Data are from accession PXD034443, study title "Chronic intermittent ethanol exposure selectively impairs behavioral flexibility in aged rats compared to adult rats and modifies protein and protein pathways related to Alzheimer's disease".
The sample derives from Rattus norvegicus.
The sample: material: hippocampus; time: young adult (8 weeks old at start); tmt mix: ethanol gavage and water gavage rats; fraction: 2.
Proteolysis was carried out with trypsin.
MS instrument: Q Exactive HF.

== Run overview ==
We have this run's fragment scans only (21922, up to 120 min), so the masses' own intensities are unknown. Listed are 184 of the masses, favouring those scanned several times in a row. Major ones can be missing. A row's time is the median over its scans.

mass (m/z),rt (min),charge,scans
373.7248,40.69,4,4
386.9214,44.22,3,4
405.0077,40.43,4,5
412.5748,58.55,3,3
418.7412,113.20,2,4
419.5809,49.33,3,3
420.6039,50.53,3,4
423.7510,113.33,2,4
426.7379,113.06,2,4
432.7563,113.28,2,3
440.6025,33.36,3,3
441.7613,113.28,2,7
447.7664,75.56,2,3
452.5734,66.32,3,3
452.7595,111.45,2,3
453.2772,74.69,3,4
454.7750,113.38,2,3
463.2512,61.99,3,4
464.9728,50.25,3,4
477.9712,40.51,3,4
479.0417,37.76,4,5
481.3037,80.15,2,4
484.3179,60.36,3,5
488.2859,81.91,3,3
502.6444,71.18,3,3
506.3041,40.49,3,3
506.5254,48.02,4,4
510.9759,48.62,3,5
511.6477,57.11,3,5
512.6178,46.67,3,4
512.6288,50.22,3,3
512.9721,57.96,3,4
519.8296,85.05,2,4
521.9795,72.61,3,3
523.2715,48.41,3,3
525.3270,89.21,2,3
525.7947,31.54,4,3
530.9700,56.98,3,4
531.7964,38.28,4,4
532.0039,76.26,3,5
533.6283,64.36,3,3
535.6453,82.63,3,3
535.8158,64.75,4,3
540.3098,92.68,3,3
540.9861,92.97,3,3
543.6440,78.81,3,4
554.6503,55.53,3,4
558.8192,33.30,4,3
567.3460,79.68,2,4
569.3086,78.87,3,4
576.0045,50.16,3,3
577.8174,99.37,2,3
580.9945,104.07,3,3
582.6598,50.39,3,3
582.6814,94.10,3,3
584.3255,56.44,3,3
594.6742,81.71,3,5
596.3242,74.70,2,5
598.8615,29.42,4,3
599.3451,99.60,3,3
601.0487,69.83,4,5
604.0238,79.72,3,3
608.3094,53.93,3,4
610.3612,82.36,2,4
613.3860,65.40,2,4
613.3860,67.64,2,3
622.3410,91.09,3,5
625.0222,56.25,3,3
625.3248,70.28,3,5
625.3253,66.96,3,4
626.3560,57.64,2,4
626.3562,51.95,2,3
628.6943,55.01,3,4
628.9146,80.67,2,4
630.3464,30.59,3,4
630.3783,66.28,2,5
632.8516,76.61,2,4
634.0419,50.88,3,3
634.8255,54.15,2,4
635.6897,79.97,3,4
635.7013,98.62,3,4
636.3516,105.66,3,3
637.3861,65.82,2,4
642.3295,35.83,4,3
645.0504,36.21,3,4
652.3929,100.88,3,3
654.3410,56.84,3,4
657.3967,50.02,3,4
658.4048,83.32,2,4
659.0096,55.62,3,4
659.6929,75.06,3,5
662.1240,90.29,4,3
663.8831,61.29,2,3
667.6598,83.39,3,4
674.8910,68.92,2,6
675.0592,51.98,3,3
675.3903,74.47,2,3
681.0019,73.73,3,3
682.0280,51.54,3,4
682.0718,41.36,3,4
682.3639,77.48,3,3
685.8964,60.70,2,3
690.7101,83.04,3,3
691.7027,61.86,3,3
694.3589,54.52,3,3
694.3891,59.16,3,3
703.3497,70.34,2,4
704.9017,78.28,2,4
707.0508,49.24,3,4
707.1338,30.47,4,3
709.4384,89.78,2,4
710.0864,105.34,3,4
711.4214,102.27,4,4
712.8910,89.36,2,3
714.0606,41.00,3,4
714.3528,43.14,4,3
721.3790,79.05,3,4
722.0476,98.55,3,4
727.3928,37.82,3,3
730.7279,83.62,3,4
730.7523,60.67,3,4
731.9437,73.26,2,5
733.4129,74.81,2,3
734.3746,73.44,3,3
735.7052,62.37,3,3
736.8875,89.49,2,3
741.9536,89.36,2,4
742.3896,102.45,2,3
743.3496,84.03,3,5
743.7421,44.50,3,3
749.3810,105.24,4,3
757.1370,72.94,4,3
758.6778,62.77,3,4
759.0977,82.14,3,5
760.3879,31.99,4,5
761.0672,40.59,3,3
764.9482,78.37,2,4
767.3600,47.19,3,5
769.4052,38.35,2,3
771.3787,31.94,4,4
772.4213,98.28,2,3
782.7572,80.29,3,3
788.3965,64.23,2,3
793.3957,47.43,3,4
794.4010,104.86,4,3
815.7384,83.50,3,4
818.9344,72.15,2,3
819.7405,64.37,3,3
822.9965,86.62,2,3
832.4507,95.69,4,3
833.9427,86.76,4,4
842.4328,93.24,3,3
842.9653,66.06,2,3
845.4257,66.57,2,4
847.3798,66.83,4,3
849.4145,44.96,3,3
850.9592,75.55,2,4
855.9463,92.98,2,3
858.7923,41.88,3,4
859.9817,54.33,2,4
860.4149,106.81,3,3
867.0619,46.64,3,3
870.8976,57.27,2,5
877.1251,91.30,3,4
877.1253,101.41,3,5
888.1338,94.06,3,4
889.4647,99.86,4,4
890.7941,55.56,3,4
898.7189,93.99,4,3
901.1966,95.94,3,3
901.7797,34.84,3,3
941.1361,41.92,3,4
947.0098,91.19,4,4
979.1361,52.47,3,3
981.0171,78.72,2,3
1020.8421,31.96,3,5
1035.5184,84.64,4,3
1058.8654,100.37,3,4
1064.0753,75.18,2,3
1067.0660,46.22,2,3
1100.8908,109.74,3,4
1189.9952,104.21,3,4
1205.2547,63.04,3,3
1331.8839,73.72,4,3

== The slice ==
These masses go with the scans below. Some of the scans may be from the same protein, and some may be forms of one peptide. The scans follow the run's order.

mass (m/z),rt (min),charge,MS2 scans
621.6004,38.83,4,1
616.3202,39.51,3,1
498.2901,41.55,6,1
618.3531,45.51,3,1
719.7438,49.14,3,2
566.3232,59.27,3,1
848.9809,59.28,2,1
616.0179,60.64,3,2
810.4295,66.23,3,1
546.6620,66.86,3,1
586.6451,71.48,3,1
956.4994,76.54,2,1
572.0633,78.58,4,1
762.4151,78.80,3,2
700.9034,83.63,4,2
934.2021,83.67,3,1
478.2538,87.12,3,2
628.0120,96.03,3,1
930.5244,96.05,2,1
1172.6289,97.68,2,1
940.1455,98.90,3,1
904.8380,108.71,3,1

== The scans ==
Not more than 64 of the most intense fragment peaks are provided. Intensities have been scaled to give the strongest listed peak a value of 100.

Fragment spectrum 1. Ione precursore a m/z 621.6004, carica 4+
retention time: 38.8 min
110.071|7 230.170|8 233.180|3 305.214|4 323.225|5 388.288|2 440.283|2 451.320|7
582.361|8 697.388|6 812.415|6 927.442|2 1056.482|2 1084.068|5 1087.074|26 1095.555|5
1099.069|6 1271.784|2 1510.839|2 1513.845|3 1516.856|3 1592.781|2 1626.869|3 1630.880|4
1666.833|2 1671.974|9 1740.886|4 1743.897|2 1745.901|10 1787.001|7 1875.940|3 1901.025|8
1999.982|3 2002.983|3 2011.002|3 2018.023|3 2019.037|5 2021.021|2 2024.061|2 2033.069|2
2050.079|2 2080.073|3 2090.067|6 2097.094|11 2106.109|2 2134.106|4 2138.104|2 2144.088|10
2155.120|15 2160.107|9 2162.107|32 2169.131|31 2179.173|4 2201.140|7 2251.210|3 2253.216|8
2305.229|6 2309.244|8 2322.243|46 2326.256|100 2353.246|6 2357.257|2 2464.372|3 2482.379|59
Assignment: (tmtpro)-K(tmtpro)K(tmtpro)EEEDDDMK(tmtpro) [90%]
Protein: Charged multivesicular body protein 4B (Chmp4b, A0A8I5ZP83)
Peak labels: 305.214 (tag ion), 451.320 (y1), 582.361 (y2), 697.388 (y3), 812.415 (y4), 927.442 (y5), 1056.482 (y6), 1671.974 (b6), 1787.001 (b7), 2033.069 (b9)

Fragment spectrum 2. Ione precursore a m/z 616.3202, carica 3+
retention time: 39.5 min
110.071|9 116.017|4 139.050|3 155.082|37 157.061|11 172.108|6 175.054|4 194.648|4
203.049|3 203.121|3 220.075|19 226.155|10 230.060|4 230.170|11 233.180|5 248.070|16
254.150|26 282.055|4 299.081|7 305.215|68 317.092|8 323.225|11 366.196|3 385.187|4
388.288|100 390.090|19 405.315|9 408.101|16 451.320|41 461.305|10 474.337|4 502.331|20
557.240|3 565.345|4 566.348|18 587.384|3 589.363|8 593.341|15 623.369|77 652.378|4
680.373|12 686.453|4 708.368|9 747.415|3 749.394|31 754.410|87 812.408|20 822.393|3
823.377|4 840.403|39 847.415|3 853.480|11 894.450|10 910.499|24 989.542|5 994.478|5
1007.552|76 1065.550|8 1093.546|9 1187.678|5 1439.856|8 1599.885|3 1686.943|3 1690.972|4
Assignment: C(cam)SC(cam)K(tmtpro)PGVMGDK(tmtpro) [99%]
Protein: Laminin subunit gamma-1 (Lamc1, F1MAA7)
Peak labels: 155.082 (int PG), 220.075 (a2), 230.060 (b2-H2O), 248.070 (b2), 254.150 (int PGV), 305.215 (tag ion), 390.090 (b3-H2O), 408.101 (b3), 451.320 (y1), 557.240 (int PGVMGD), 565.345 (int C(cam)K(tmtpro)-CO), 566.348 (y2), 587.384 (int K(tmtpro)PG), 593.341 (int C(cam)K(tmtpro)), 623.369 (y3), 680.373 (int SC(cam)K(tmtpro)), 686.453 (int K(tmtpro)PGV), 747.415 (int C(cam)K(tmtpro)PG), 754.410 (y4), 812.408 (a4), 822.393 (b4-H2O), 823.377 (b4-NH3), 840.403 (b4), 853.480 (y5), 910.499 (y6), 989.542 (y7-H2O), 994.478 (b6), 1007.552 (y7), 1065.550 (a7), 1093.546 (b7), 1439.856 (y8), 1599.885 (y9)

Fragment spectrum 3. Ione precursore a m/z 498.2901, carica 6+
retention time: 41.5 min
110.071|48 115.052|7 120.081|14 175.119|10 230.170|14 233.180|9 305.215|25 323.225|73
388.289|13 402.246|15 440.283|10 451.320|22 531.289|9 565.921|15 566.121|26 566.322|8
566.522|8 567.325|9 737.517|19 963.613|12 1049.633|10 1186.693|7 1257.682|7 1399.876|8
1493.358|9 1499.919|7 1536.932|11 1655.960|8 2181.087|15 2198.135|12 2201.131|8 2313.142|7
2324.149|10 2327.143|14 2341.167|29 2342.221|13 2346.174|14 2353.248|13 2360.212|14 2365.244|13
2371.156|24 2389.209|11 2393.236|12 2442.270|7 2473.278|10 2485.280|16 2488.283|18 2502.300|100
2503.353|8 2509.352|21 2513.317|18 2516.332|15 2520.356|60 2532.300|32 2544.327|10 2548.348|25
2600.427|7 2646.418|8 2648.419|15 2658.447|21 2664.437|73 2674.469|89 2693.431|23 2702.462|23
Assignment: none found

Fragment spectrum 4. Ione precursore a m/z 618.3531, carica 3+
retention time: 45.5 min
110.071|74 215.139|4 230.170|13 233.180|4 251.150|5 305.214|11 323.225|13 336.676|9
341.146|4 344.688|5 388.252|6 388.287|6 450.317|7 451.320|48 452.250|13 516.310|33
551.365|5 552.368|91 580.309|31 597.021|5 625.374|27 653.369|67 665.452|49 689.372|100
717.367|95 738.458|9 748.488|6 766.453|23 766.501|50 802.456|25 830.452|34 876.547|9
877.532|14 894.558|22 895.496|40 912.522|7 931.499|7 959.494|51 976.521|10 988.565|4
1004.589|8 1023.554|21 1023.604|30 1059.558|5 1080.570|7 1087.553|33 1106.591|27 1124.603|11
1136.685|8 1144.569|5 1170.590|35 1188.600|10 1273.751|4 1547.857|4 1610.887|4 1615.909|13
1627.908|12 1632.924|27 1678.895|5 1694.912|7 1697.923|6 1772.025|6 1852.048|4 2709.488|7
Assignment: (tmtpro)-M(ox)QHLEQTLTK(tmtpro) [99%]
Protein: Alpha-1-antiproteinase (Serpina1, P17475)
Peak labels: 110.071 (imm H), 215.139 (int TL), 251.150 (int HL), 305.214 (tag ion), 451.320 (y1), 452.250 (b1), 516.310 (b2-CH4SO), 552.368 (y2), 580.309 (b2), 597.021 (precursor-CH4SO(3+)), 653.369 (b3-CH4SO), 665.452 (y3), 689.372 (a3), 717.367 (b3), 748.488 (y4-H2O), 766.453 (b4-CH4SO), 766.501 (y4), 802.456 (a4), 830.452 (b4), 876.547 (y5-H2O), 877.532 (y5-NH3), 894.558 (y5), 895.496 (b5-CH4SO), 931.499 (a5), 959.494 (b5), 1023.554 (b6-CH4SO), 1023.604 (y6), 1059.558 (a6), 1087.553 (b6), 1124.603 (b7-CH4SO), 1136.685 (y7), 1170.590 (b7-H2O), 1188.600 (b7), 1273.751 (y8)

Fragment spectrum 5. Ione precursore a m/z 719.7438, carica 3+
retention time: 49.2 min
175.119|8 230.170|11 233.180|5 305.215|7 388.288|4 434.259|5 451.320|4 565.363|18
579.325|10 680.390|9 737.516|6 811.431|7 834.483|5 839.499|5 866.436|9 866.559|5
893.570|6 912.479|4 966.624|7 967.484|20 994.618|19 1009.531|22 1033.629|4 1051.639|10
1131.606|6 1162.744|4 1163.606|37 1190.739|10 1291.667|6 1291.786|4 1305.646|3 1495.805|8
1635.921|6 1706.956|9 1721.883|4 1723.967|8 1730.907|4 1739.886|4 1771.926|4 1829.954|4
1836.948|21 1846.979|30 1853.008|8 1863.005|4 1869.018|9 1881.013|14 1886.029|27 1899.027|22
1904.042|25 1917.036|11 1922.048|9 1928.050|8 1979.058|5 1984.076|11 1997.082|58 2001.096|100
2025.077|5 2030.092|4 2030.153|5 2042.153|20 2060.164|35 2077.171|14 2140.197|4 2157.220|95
Assignment: (tmtpro)-EK(tmtpro)QPVTGTEGALYR [99%]
Protein: LIM and cysteine-rich domains protein 1 (Lmcd1, Q6AYF2)
Peak labels: 175.119 (y1), 305.215 (tag ion), 434.259 (b1), 579.325 (y5), 866.436 (y8), 866.559 (b2), 966.624 (a3), 967.484 (y9), 994.618 (b3), 1162.744 (a5), 1163.606 (y11), 1190.739 (b5), 1291.667 (y12), 1291.786 (b6), 1635.921 (b10), 1706.956 (b11), 1723.967 (y13), 2157.220 (precursor)

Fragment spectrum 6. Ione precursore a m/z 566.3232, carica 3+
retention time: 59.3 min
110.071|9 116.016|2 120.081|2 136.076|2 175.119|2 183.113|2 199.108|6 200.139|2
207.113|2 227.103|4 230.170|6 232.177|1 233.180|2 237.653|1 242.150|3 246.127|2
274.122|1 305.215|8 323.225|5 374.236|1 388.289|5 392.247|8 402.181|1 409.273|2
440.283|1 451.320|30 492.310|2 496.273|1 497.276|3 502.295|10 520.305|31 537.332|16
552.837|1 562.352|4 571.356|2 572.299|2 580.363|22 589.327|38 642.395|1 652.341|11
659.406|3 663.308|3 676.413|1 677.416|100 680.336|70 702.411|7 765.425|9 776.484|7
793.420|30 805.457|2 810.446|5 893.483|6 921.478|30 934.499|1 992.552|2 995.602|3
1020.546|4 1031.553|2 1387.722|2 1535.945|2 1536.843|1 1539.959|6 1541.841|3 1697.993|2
Assignment: (tmtpro)-SQC(cam)LQVPEK(tmtpro) [99%]
Protein: RCG53787 (Pdcd2l, A6JA87)
Peak labels: 199.108 (int PE-CO), 227.103 (int PE), 242.150 (int LQ), 246.127 (int C(cam)L-CO), 274.122 (int C(cam)L), 305.215 (tag ion), 392.247 (b1), 402.181 (int QC(cam)L), 451.320 (y1), 492.310 (a2), 502.295 (b2-H2O), 520.305 (b2), 562.352 (y2-H2O), 580.363 (y2), 589.327 (y7(2+)), 652.341 (a3), 659.406 (y3-H2O), 663.308 (b3-NH3), 677.416 (y3), 680.336 (b3), 765.425 (a4), 776.484 (y4), 793.420 (b4), 893.483 (a5), 921.478 (b5), 992.552 (a6), 1020.546 (b6)

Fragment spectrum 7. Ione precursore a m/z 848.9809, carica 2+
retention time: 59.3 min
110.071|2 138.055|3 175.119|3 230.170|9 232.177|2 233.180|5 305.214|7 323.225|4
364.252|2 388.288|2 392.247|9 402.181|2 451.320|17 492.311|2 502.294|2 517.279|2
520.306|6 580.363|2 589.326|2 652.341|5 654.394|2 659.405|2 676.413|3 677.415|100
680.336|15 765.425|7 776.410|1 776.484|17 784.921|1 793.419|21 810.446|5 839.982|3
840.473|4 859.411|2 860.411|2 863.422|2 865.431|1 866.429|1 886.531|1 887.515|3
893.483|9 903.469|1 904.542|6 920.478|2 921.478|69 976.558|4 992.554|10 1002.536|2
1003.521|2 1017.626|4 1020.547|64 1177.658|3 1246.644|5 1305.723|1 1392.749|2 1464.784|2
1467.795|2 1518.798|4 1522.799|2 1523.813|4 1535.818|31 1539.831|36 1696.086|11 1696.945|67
Same neutral mass as scan 6, at another charge and at about the same time. The peaks in common include that scan's b4, b5, b6, y1, y2, y3, y4 and y7(2+).
Assignment: (tmtpro)-SQC(cam)LQVPEK(tmtpro) [99%]
Protein: RCG53787 (Pdcd2l, A6JA87)
Peak labels: 305.214 (tag ion), 364.252 (a1), 392.247 (b1), 402.181 (int QC(cam)L), 451.320 (y1), 492.311 (a2), 502.294 (b2-H2O), 520.306 (b2), 580.363 (y2), 589.326 (y7(2+)), 652.341 (a3), 659.405 (y3-H2O), 677.415 (y3), 680.336 (b3), 765.425 (a4), 776.484 (y4), 793.419 (b4), 839.982 (precursor-H2O(2+)), 840.473 (precursor-NH3(2+)), 886.531 (y5-H2O), 887.515 (y5-NH3), 893.483 (a5), 903.469 (b5-H2O), 904.542 (y5), 921.478 (b5), 992.554 (a6), 1002.536 (b6-H2O), 1003.521 (b6-NH3), 1017.626 (y6), 1020.547 (b6), 1177.658 (y7), 1246.644 (b8), 1305.723 (y8), 1696.945 (precursor)

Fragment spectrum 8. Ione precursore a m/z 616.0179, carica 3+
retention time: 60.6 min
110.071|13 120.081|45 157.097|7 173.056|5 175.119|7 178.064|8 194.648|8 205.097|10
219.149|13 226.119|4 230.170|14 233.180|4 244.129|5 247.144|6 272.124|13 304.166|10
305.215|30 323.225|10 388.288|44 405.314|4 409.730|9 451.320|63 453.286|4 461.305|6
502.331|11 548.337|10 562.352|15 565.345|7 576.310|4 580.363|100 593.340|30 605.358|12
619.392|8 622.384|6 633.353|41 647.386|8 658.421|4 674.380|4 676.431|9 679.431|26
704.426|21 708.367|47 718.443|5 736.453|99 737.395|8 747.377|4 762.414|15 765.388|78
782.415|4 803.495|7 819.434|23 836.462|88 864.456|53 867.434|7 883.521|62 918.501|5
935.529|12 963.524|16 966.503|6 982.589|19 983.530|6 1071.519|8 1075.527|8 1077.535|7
Assignment: C(cam)K(tmtpro)DGVVFGVEK(tmtpro) [99%]
Protein: Proteasome subunit alpha type-3 (Psma3, P18422)
Peak labels: 120.081 (imm F), 157.097 (int GV), 173.056 (int DG), 205.097 (int FG), 219.149 (int VF-CO), 247.144 (int VF), 272.124 (int DGV), 304.166 (int VFG), 305.215 (tag ion), 451.320 (y1), 548.337 (int K(tmtpro)D), 562.352 (y2-H2O), 565.345 (a2), 576.310 (b2-NH3), 580.363 (y2), 593.340 (b2), 605.358 (int K(tmtpro)DG), 679.431 (y3), 704.426 (int K(tmtpro)DGV), 708.367 (b3), 718.443 (y4-H2O), 736.453 (y4), 737.395 (a4), 747.377 (b4-H2O), 765.388 (b4), 836.462 (a5), 864.456 (b5), 883.521 (y5), 935.529 (a6), 963.524 (b6), 982.589 (y6)

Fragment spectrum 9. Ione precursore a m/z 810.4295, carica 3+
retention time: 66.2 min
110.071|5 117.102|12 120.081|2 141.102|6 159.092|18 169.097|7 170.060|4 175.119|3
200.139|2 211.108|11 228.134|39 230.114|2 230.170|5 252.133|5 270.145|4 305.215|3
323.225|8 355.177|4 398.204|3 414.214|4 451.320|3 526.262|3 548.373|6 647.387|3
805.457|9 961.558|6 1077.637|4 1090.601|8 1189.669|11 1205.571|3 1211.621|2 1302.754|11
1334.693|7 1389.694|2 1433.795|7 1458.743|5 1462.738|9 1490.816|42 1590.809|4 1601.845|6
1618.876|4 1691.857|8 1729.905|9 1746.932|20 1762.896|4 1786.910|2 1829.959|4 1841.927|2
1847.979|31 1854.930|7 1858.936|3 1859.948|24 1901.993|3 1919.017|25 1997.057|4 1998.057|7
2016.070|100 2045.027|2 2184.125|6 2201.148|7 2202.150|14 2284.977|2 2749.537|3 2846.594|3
Assignment: VQWPATQQGMLVERPC(cam)PK(tmtpro) [99%]
Protein: Adhesion G protein-coupled receptor L1 (Adgrl1, O88917)
Peak labels: 141.102 (int PA-CO), 159.092 (imm W), 169.097 (int PA), 200.139 (a2), 211.108 (b2-NH3), 228.134 (b2), 230.114 (int TQ), 252.133 (int PAT-H2O), 270.145 (int PAT), 305.215 (tag ion), 355.177 (int WPA), 398.204 (int PATQ), 414.214 (b3), 451.320 (y1), 526.262 (int PATQQ), 548.373 (y2), 805.457 (y4), 961.558 (y5), 1090.601 (y6), 1189.669 (y7), 1302.754 (y8), 1433.795 (y9), 1490.816 (y10), 1601.845 (y11-NH3), 1618.876 (y11), 1729.905 (y12-NH3), 1746.932 (y12), 1829.959 (y13-H2O), 1847.979 (y13), 1901.993 (y14-NH3), 1919.017 (y14), 1998.057 (y15-H2O), 2016.070 (y15), 2184.125 (y16-H2O), 2202.150 (y16)

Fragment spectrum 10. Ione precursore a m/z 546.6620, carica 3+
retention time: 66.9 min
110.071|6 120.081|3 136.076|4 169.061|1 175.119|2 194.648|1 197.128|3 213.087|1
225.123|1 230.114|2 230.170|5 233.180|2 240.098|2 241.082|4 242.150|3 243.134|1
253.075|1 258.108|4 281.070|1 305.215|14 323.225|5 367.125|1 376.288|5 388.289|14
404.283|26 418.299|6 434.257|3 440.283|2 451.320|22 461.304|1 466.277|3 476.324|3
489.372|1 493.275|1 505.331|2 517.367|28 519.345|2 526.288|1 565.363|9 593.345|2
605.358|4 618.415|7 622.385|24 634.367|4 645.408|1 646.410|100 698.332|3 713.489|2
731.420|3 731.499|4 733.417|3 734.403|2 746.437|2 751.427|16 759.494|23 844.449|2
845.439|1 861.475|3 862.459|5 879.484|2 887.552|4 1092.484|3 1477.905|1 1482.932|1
Assignment: (tmtpro)-VIEIQEGNK(tmtpro) [99%]
Protein: Sodium channel protein type 3 subunit alpha (Scn3a, P08104)
Peak labels: 225.123 (int IE-H2O), 230.114 (int QE-CO), 240.098 (int QE-H2O), 242.150 (int IQ), 243.134 (int IE), 258.108 (int QE), 305.215 (tag ion), 376.288 (a1), 404.283 (b1), 451.320 (y1), 489.372 (a2), 517.367 (b2), 565.363 (y2), 605.358 (y3-NH3), 618.415 (a3), 622.385 (y3), 646.410 (b3), 731.499 (a4), 733.417 (y4-H2O), 734.403 (y4-NH3), 751.427 (y4), 759.494 (b4), 861.475 (y5-H2O), 862.459 (y5-NH3), 879.484 (y5), 887.552 (b5)
Probable second peptide in the scan: (tmtpro)-ISPSGPGGSGPAPGPGPASPAPPAPPPR [z=5] - 175.119 (y1), 466.277 (y4), 505.331 (b2), 634.367 (y6), 731.420 (y7), 746.437 (b5)

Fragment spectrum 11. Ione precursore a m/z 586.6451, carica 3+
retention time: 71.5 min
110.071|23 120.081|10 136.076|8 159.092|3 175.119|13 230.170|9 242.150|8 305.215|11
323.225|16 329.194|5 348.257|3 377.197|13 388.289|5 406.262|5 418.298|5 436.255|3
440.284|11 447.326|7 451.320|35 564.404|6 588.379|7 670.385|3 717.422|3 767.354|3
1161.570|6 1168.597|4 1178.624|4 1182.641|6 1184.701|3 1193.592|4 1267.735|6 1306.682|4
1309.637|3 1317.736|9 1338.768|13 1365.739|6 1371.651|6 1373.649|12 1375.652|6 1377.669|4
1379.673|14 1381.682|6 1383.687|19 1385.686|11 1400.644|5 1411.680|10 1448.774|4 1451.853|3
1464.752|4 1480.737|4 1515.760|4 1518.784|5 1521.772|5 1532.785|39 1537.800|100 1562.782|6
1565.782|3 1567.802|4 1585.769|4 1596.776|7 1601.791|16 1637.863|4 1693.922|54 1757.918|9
Assignment: unknown

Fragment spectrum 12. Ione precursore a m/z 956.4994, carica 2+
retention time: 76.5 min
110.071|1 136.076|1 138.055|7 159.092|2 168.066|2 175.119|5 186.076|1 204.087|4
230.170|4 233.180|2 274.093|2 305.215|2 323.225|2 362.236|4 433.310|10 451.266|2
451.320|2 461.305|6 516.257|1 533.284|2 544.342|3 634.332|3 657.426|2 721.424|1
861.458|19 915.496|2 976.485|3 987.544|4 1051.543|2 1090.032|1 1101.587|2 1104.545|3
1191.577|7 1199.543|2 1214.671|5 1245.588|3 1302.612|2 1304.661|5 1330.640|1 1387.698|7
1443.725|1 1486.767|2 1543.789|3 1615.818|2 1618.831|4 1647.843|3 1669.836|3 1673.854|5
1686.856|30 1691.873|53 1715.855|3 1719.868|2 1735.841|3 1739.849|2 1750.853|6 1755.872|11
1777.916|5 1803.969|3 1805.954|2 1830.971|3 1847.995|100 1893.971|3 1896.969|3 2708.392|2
Assignment: (tmtpro)-GVM(ox)LSQDNITWTAR [99%]
Protein: Long-chain-fatty-acid--CoA ligase ACSBG1 (Acsbg1, Q924N5)
Peak labels: 159.092 (imm W), 175.119 (y1), 305.215 (tag ion), 362.236 (b1), 433.310 (a2), 461.305 (b2), 516.257 (y4-NH3), 533.284 (y4), 544.342 (b3-CH4SO), 634.332 (y5), 657.426 (b4-CH4SO), 721.424 (b4), 861.458 (y7), 976.485 (y8), 987.544 (b7-CH4SO), 1051.543 (b7), 1101.587 (b8-CH4SO), 1104.545 (y9), 1191.577 (y10), 1214.671 (b9-CH4SO), 1304.661 (y11), 1387.698 (y12-CH4SO), 1486.767 (y13-CH4SO), 1719.868 (b13-H2O)

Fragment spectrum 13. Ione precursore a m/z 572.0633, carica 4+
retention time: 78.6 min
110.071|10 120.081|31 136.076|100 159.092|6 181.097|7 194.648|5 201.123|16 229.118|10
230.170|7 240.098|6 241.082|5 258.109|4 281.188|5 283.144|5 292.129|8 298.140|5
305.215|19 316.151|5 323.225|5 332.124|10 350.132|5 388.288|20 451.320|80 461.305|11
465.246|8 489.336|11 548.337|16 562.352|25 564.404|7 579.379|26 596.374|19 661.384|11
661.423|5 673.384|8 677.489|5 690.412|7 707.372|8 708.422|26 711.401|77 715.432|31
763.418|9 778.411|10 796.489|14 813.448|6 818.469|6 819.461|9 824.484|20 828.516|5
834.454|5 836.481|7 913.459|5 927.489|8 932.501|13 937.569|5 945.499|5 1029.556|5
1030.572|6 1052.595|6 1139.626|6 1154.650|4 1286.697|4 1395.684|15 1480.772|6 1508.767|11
Assignment: YK(tmtpro)DIIDSFYQEQK(tmtpro) [99%]
Protein: Long-chain-fatty-acid--CoA ligase ACSBG1 (Acsbg1, Q924N5)
Peak labels: 120.081 (imm F), 136.076 (imm Y), 201.123 (int DI-CO), 229.118 (int DI), 240.098 (int QE-H2O), 258.109 (int QE), 292.129 (int YQ), 298.140 (int IDS-H2O), 305.215 (tag ion), 316.151 (int IDS), 451.320 (y1), 548.337 (int K(tmtpro)D), 562.352 (y2-NH3), 579.379 (y2), 596.374 (b2), 661.423 (int K(tmtpro)DI), 690.412 (y3-H2O), 708.422 (y3), 711.401 (b3), 796.489 (a4), 818.469 (y4-H2O), 819.461 (y4-NH3), 824.484 (b4), 836.481 (y4), 937.569 (b5), 1052.595 (b6), 1139.626 (b7), 1286.697 (b8)

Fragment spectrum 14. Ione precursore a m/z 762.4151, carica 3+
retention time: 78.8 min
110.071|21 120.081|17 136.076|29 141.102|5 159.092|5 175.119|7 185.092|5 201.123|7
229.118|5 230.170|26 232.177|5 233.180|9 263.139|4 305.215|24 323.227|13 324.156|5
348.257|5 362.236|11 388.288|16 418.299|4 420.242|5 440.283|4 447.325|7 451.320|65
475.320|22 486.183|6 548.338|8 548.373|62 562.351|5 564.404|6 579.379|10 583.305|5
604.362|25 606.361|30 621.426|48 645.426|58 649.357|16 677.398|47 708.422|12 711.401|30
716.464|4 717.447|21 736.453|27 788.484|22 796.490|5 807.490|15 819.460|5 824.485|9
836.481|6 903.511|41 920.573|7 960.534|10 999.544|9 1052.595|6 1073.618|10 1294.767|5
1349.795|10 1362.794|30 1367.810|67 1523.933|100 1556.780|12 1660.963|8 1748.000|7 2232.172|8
The same neutral mass as scan 13, at another charge and at about the same time. Shared peaks include that scan's b3, b4, b6, y1, y2, y3 and y4.
Assignment: YK(tmtpro)DIIDSFYQEQK(tmtpro) [99%]
Protein: Long-chain-fatty-acid--CoA ligase ACSBG1 (Acsbg1, Q924N5)
Peak labels: 120.081 (imm F), 136.076 (imm Y), 305.215 (tag ion), 451.320 (y1), 562.351 (y2-NH3), 579.379 (y2), 708.422 (y3), 711.401 (b3), 796.490 (a4), 819.460 (y4-NH3), 824.485 (b4), 836.481 (y4), 999.544 (y5), 1052.595 (b6)

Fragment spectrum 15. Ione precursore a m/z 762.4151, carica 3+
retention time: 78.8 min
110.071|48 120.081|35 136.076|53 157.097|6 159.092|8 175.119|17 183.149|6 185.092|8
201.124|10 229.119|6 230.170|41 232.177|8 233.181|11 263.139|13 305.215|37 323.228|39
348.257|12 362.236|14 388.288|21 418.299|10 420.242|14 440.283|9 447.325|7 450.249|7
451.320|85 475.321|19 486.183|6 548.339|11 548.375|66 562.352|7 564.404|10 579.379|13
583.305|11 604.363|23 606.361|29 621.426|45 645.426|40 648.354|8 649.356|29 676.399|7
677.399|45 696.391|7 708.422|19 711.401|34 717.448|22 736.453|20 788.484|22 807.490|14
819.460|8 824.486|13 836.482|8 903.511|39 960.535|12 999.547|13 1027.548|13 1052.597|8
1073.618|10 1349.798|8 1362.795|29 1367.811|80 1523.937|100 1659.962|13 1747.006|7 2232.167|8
The same precursor as scan 14 and at about the same time. Shared peaks include scan 14's b3, b4, b6, y1, y2, y3, y4 and y5.
Assignment: YK(tmtpro)DIIDSFYQEQK(tmtpro) [99%]
Protein: Long-chain-fatty-acid--CoA ligase ACSBG1 (Acsbg1, Q924N5)
Peak labels: 120.081 (imm F), 136.076 (imm Y), 305.215 (tag ion), 451.320 (y1), 562.352 (y2-NH3), 579.379 (y2), 708.422 (y3), 711.401 (b3), 819.460 (y4-NH3), 824.486 (b4), 836.482 (y4), 999.547 (y5), 1052.597 (b6)

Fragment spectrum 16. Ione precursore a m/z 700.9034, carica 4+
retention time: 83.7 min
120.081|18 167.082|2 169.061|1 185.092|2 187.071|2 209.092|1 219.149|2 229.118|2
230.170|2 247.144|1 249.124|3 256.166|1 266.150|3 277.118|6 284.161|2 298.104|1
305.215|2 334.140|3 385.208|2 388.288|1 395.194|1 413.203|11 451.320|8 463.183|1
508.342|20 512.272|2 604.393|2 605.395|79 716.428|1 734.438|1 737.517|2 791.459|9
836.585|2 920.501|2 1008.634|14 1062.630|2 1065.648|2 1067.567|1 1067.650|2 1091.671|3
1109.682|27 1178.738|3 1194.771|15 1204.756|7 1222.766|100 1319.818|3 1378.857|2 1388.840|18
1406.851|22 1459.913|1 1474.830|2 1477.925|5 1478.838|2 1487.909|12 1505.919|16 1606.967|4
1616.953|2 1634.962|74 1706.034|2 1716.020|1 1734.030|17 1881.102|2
Assignment: (tmtpro)-K(tmtpro)VGDTIPSVEVFEGEPGK(tmtpro) [99%]
Protein: Peroxiredoxin-5, mitochondrial (Prdx5, Q9R063)
Peak labels: 120.081 (imm F), 167.082 (int PS-H2O), 169.061 (int EG-H2O), 185.092 (int PS), 187.071 (int EG), 219.149 (int VF-CO), 229.118 (int VE), 247.144 (int VF), 249.124 (int FE-CO), 266.150 (int PSV-H2O), 277.118 (int FE), 284.161 (int PSV), 305.215 (tag ion), 334.140 (int FEG), 413.203 (int PSVE), 451.320 (y1), 463.183 (int FEGE), 508.342 (y2), 512.272 (int PSVEV), 605.395 (y3), 716.428 (y4-H2O), 734.438 (y4), 737.517 (b1), 791.459 (y5), 836.585 (b2), 920.501 (y6), 1008.634 (b4), 1067.567 (y7), 1091.671 (b5-H2O), 1109.682 (b5), 1194.771 (a6), 1204.756 (b6-H2O), 1222.766 (b6), 1319.818 (b7), 1378.857 (a8), 1388.840 (b8-H2O), 1406.851 (b8), 1477.925 (a9), 1487.909 (b9-H2O), 1505.919 (b9), 1606.967 (a10), 1616.953 (b10-H2O), 1634.962 (b10), 1706.034 (a11), 1716.020 (b11-H2O), 1734.030 (b11), 1881.102 (b12)

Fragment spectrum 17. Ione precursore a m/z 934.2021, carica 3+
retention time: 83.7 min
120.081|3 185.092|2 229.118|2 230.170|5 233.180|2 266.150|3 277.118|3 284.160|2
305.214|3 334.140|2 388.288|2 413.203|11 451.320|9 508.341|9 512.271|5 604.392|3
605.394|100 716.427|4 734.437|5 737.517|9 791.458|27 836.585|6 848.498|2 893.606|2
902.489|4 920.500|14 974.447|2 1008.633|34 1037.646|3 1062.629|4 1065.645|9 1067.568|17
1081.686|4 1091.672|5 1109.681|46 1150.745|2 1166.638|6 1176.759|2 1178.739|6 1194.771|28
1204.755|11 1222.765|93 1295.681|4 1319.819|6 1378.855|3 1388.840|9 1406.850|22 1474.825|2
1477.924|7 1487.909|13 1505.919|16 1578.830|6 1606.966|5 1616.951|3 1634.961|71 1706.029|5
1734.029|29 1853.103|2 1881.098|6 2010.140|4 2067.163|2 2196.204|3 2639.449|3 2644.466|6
The same neutral mass as scan 16, in a different charge state and at about the same time. Recurring here: scan 16's b12, y1, y2, y3, y4, y5, y6 and y7.
Assignment: (tmtpro)-K(tmtpro)VGDTIPSVEVFEGEPGK(tmtpro) [99%]
Protein: Peroxiredoxin-5, mitochondrial (Prdx5, Q9R063)
Peak labels: 120.081 (imm F), 185.092 (int PS), 229.118 (int VE), 266.150 (int PSV-H2O), 277.118 (int FE), 284.160 (int PSV), 305.214 (tag ion), 334.140 (int FEG), 413.203 (int PSVE), 451.320 (y1), 508.341 (y2), 512.271 (int PSVEV), 605.394 (y3), 716.427 (y4-H2O), 734.437 (y4), 737.517 (b1), 791.458 (y5), 836.585 (b2), 893.606 (b3), 902.489 (y6-H2O), 920.500 (y6), 1008.633 (b4), 1067.568 (y7), 1081.686 (a5), 1091.672 (b5-H2O), 1109.681 (b5), 1166.638 (y8), 1194.771 (a6), 1204.755 (b6-H2O), 1222.765 (b6), 1295.681 (y9), 1319.819 (b7), 1378.855 (a8), 1388.840 (b8-H2O), 1406.850 (b8), 1477.924 (a9), 1487.909 (b9-H2O), 1505.919 (b9), 1578.830 (y12), 1606.966 (a10), 1616.951 (b10-H2O), 1634.961 (b10), 1706.029 (a11), 1734.029 (b11), 1853.103 (a12), 1881.098 (b12), 2010.140 (b13), 2067.163 (b14), 2196.204 (b15)

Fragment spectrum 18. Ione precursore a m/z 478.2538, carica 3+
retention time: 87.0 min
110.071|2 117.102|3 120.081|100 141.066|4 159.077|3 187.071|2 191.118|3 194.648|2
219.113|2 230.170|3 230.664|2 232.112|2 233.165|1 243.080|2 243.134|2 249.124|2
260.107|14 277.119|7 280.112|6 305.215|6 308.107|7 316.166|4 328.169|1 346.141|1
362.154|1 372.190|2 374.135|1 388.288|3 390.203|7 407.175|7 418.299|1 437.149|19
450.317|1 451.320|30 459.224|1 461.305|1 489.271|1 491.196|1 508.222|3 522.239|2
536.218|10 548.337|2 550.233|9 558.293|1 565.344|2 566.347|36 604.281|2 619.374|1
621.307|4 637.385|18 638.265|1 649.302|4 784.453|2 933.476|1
Assignment: VC(cam)FELFADK(tmtpro) [99%]
Protein: Peptidyl-prolyl cis-trans isomerase A (Ppia, P10111)
Peak labels: 120.081 (imm F), 159.077 (int AD-CO), 187.071 (int AD), 191.118 (int FA-CO), 219.113 (int FA), 232.112 (a2), 243.134 (int EL), 249.124 (int FE-CO), 260.107 (b2), 277.119 (int FE), 280.112 (int C(cam)F-CO), 305.215 (tag ion), 308.107 (int C(cam)F), 372.190 (int FEL-H2O), 390.203 (int FEL), 407.175 (b3), 437.149 (int C(cam)FE), 451.320 (y1), 508.222 (a4), 536.218 (b4), 548.337 (y2-H2O), 550.233 (int C(cam)FEL), 566.347 (y2), 619.374 (y3-H2O), 621.307 (a5), 637.385 (y3), 649.302 (b5), 784.453 (y4)

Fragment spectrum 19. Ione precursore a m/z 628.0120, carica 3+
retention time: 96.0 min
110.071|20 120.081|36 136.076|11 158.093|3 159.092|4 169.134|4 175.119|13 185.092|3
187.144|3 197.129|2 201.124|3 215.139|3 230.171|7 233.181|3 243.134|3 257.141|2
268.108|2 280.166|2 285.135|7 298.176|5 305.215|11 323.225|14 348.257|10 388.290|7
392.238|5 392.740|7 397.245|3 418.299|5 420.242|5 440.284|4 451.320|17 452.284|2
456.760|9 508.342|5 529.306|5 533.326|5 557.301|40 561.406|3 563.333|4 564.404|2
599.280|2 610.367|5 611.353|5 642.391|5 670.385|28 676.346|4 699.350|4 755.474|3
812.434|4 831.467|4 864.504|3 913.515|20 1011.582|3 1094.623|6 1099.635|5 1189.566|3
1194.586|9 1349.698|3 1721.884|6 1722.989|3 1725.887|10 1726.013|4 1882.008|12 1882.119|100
Assignment: unassigned

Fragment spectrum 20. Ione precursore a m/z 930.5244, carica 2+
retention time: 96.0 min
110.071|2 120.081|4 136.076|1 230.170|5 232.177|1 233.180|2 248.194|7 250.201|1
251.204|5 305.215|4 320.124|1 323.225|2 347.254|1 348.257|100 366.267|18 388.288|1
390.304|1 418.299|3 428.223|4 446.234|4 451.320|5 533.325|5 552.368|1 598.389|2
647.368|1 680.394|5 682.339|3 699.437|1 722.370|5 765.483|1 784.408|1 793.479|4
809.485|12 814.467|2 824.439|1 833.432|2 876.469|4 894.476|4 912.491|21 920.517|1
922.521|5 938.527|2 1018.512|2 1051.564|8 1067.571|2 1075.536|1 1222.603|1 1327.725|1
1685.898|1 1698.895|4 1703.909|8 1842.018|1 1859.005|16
Assignment: (tmtpro)-LDFIEEPNFK(tmtpro) [99%]
Protein: Voltage-dependent calcium channel subunit alpha-2/delta-2 (Cacna2d2, Q8CFG6)
Peak labels: 120.081 (imm F), 305.215 (tag ion), 390.304 (a1), 418.299 (b1), 451.320 (y1), 533.325 (b2), 598.389 (y2), 680.394 (b3), 765.483 (a4), 793.479 (b4), 809.485 (y4), 920.517 (y5-H2O), 922.521 (b5), 938.527 (y5), 1051.564 (b6), 1067.571 (y6), 1327.725 (y8)

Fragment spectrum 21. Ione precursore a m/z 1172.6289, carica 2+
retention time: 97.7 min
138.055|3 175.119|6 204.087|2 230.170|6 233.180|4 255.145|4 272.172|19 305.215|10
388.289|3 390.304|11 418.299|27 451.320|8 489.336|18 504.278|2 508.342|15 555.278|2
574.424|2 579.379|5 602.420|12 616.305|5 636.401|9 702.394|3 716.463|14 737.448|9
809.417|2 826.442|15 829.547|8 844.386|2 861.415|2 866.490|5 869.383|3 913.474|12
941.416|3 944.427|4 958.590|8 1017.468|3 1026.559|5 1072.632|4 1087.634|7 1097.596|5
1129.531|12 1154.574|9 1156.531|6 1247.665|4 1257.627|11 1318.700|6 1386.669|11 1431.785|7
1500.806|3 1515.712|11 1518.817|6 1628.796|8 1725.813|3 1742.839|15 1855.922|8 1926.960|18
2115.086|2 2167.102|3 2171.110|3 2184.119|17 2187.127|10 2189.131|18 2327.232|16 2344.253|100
Assignment: (tmtpro)-IALNLEEC(cam)ALSPISQEPR [99%]
Protein: Opioid growth factor receptor (Ogfr, Q9QXY4)
Peak labels: 175.119 (y1), 255.145 (y2-NH3), 272.172 (y2), 305.215 (tag ion), 390.304 (a1), 418.299 (b1), 489.336 (b2), 555.278 (int PISQE), 574.424 (a3), 602.420 (b3), 616.305 (y5), 716.463 (b4), 809.417 (y7-NH3), 826.442 (y7), 829.547 (b5), 913.474 (y8), 958.590 (b6), 1026.559 (y9), 1087.634 (b7), 1097.596 (y10), 1247.665 (b8), 1257.627 (y11), 1318.700 (b9), 1386.669 (y12), 1431.785 (b10), 1500.806 (b11-H2O), 1515.712 (y13), 1518.817 (b11), 1628.796 (y14), 1725.813 (y15-NH3), 1742.839 (y15), 1855.922 (y16), 1926.960 (y17), 2344.253 (precursor)

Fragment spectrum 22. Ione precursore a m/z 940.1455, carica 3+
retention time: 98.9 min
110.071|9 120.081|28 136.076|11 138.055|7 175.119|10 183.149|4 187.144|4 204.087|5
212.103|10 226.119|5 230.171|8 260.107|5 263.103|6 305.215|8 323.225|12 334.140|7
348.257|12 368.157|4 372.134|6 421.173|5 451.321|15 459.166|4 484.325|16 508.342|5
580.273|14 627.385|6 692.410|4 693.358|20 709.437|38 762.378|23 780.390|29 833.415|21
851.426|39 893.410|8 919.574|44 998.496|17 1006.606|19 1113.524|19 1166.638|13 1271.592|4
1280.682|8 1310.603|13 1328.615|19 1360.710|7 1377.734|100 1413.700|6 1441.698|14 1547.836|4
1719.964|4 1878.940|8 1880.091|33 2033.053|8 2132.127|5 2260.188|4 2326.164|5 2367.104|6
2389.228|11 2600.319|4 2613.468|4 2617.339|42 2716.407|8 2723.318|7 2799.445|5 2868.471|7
Assignment: (tmtpro)-C(cam)DLSAFDASGLPNC(cam)SPLPQPVLR [99%]
Protein: Astrotactin-2 (Astn2, A0A096MK06)
Peak labels: 120.081 (imm F), 175.119 (y1), 212.103 (int PN), 226.119 (int PQ), 263.103 (int FD), 305.215 (tag ion), 334.140 (int AFD), 372.134 (int PNC(cam)), 421.173 (int SAFD), 459.166 (int PNC(cam)S), 484.325 (y4), 580.273 (b2), 692.410 (y6-NH3), 693.358 (b3), 709.437 (y6), 762.378 (b4-H2O), 780.390 (b4), 833.415 (b5-H2O), 851.426 (b5), 919.574 (y8), 998.496 (b6), 1006.606 (y9), 1113.524 (b7), 1166.638 (y10), 1271.592 (b9), 1280.682 (y11), 1310.603 (b10-H2O), 1328.615 (b10), 1360.710 (y12-NH3), 1377.734 (y12), 1413.700 (a11), 1441.698 (b11), 1547.836 (y14)

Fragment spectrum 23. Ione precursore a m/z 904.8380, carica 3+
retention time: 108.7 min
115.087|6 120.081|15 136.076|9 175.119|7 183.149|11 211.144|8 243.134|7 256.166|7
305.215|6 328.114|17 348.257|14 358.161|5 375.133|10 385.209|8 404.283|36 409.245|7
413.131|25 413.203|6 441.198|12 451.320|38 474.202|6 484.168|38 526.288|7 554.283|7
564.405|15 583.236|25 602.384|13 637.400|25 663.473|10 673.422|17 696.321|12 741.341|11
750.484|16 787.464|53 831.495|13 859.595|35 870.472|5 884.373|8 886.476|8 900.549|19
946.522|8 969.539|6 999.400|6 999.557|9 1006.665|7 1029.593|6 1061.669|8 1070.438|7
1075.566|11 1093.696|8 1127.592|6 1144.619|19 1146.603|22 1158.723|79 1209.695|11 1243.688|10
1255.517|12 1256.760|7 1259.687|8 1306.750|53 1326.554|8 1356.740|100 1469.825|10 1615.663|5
Assignment: (tmtpro)-VPTANLEDVLPLAEDLTEILSR [99%]
Protein: Vitamin D-binding protein (Gc, P04276)
Peak labels: 175.119 (y1), 305.215 (tag ion), 358.161 (int LED), 404.283 (b1), 602.384 (b3), 673.422 (b4), 787.464 (b5), 831.495 (y7), 900.549 (b6), 946.522 (y8), 1029.593 (b7), 1075.566 (y9), 1127.592 (b8-NH3), 1144.619 (b8), 1146.603 (y10), 1243.688 (b9), 1259.687 (y11), 1356.740 (y12), 1469.825 (y13)

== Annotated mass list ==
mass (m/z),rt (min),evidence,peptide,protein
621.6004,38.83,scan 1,(tmtpro)-K(tmtpro)K(tmtpro)EEEDDDMK(tmtpro),Chmp4b
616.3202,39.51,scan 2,C(cam)SC(cam)K(tmtpro)PGVMGDK(tmtpro),Lamc1
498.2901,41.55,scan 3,no label,-
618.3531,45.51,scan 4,(tmtpro)-M(ox)QHLEQTLTK(tmtpro),Serpina1
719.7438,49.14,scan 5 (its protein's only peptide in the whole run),(tmtpro)-EK(tmtpro)QPVTGTEGALYR,Lmcd1 (rests on one peptide)
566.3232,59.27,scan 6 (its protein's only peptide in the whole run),(tmtpro)-SQC(cam)LQVPEK(tmtpro),Pdcd2l (rests on one peptide)
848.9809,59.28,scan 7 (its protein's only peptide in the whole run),(tmtpro)-SQC(cam)LQVPEK(tmtpro),Pdcd2l (rests on one peptide)
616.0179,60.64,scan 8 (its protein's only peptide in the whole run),C(cam)K(tmtpro)DGVVFGVEK(tmtpro),Psma3 (rests on one peptide)
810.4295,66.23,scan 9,VQWPATQQGMLVERPC(cam)PK(tmtpro),Adgrl1
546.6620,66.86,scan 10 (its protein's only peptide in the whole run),(tmtpro)-VIEIQEGNK(tmtpro),Scn3a (rests on one peptide)
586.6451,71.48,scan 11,no label,-
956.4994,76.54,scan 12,(tmtpro)-GVM(ox)LSQDNITWTAR,Acsbg1
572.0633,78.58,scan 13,YK(tmtpro)DIIDSFYQEQK(tmtpro),Acsbg1
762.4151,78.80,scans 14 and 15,YK(tmtpro)DIIDSFYQEQK(tmtpro),Acsbg1
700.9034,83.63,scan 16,(tmtpro)-K(tmtpro)VGDTIPSVEVFEGEPGK(tmtpro),Prdx5
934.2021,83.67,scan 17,(tmtpro)-K(tmtpro)VGDTIPSVEVFEGEPGK(tmtpro),Prdx5
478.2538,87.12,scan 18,VC(cam)FELFADK(tmtpro),Ppia
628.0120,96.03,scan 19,no label,-
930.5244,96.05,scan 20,(tmtpro)-LDFIEEPNFK(tmtpro),Cacna2d2
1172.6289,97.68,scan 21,(tmtpro)-IALNLEEC(cam)ALSPISQEPR,Ogfr
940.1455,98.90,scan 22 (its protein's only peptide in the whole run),(tmtpro)-C(cam)DLSAFDASGLPNC(cam)SPLPQPVLR,Astn2 (rests on one peptide)
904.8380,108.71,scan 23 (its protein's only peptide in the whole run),(tmtpro)-VPTANLEDVLPLAEDLTEILSR,Gc (rests on one peptide)

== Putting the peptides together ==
- Scans 12, 13, 14 and 15: 2 peptides of Long-chain-fatty-acid--CoA ligase ACSBG1 (Acsbg1, Q924N5). These scans cover residues 288-301 and 708-720 of its 721 residues.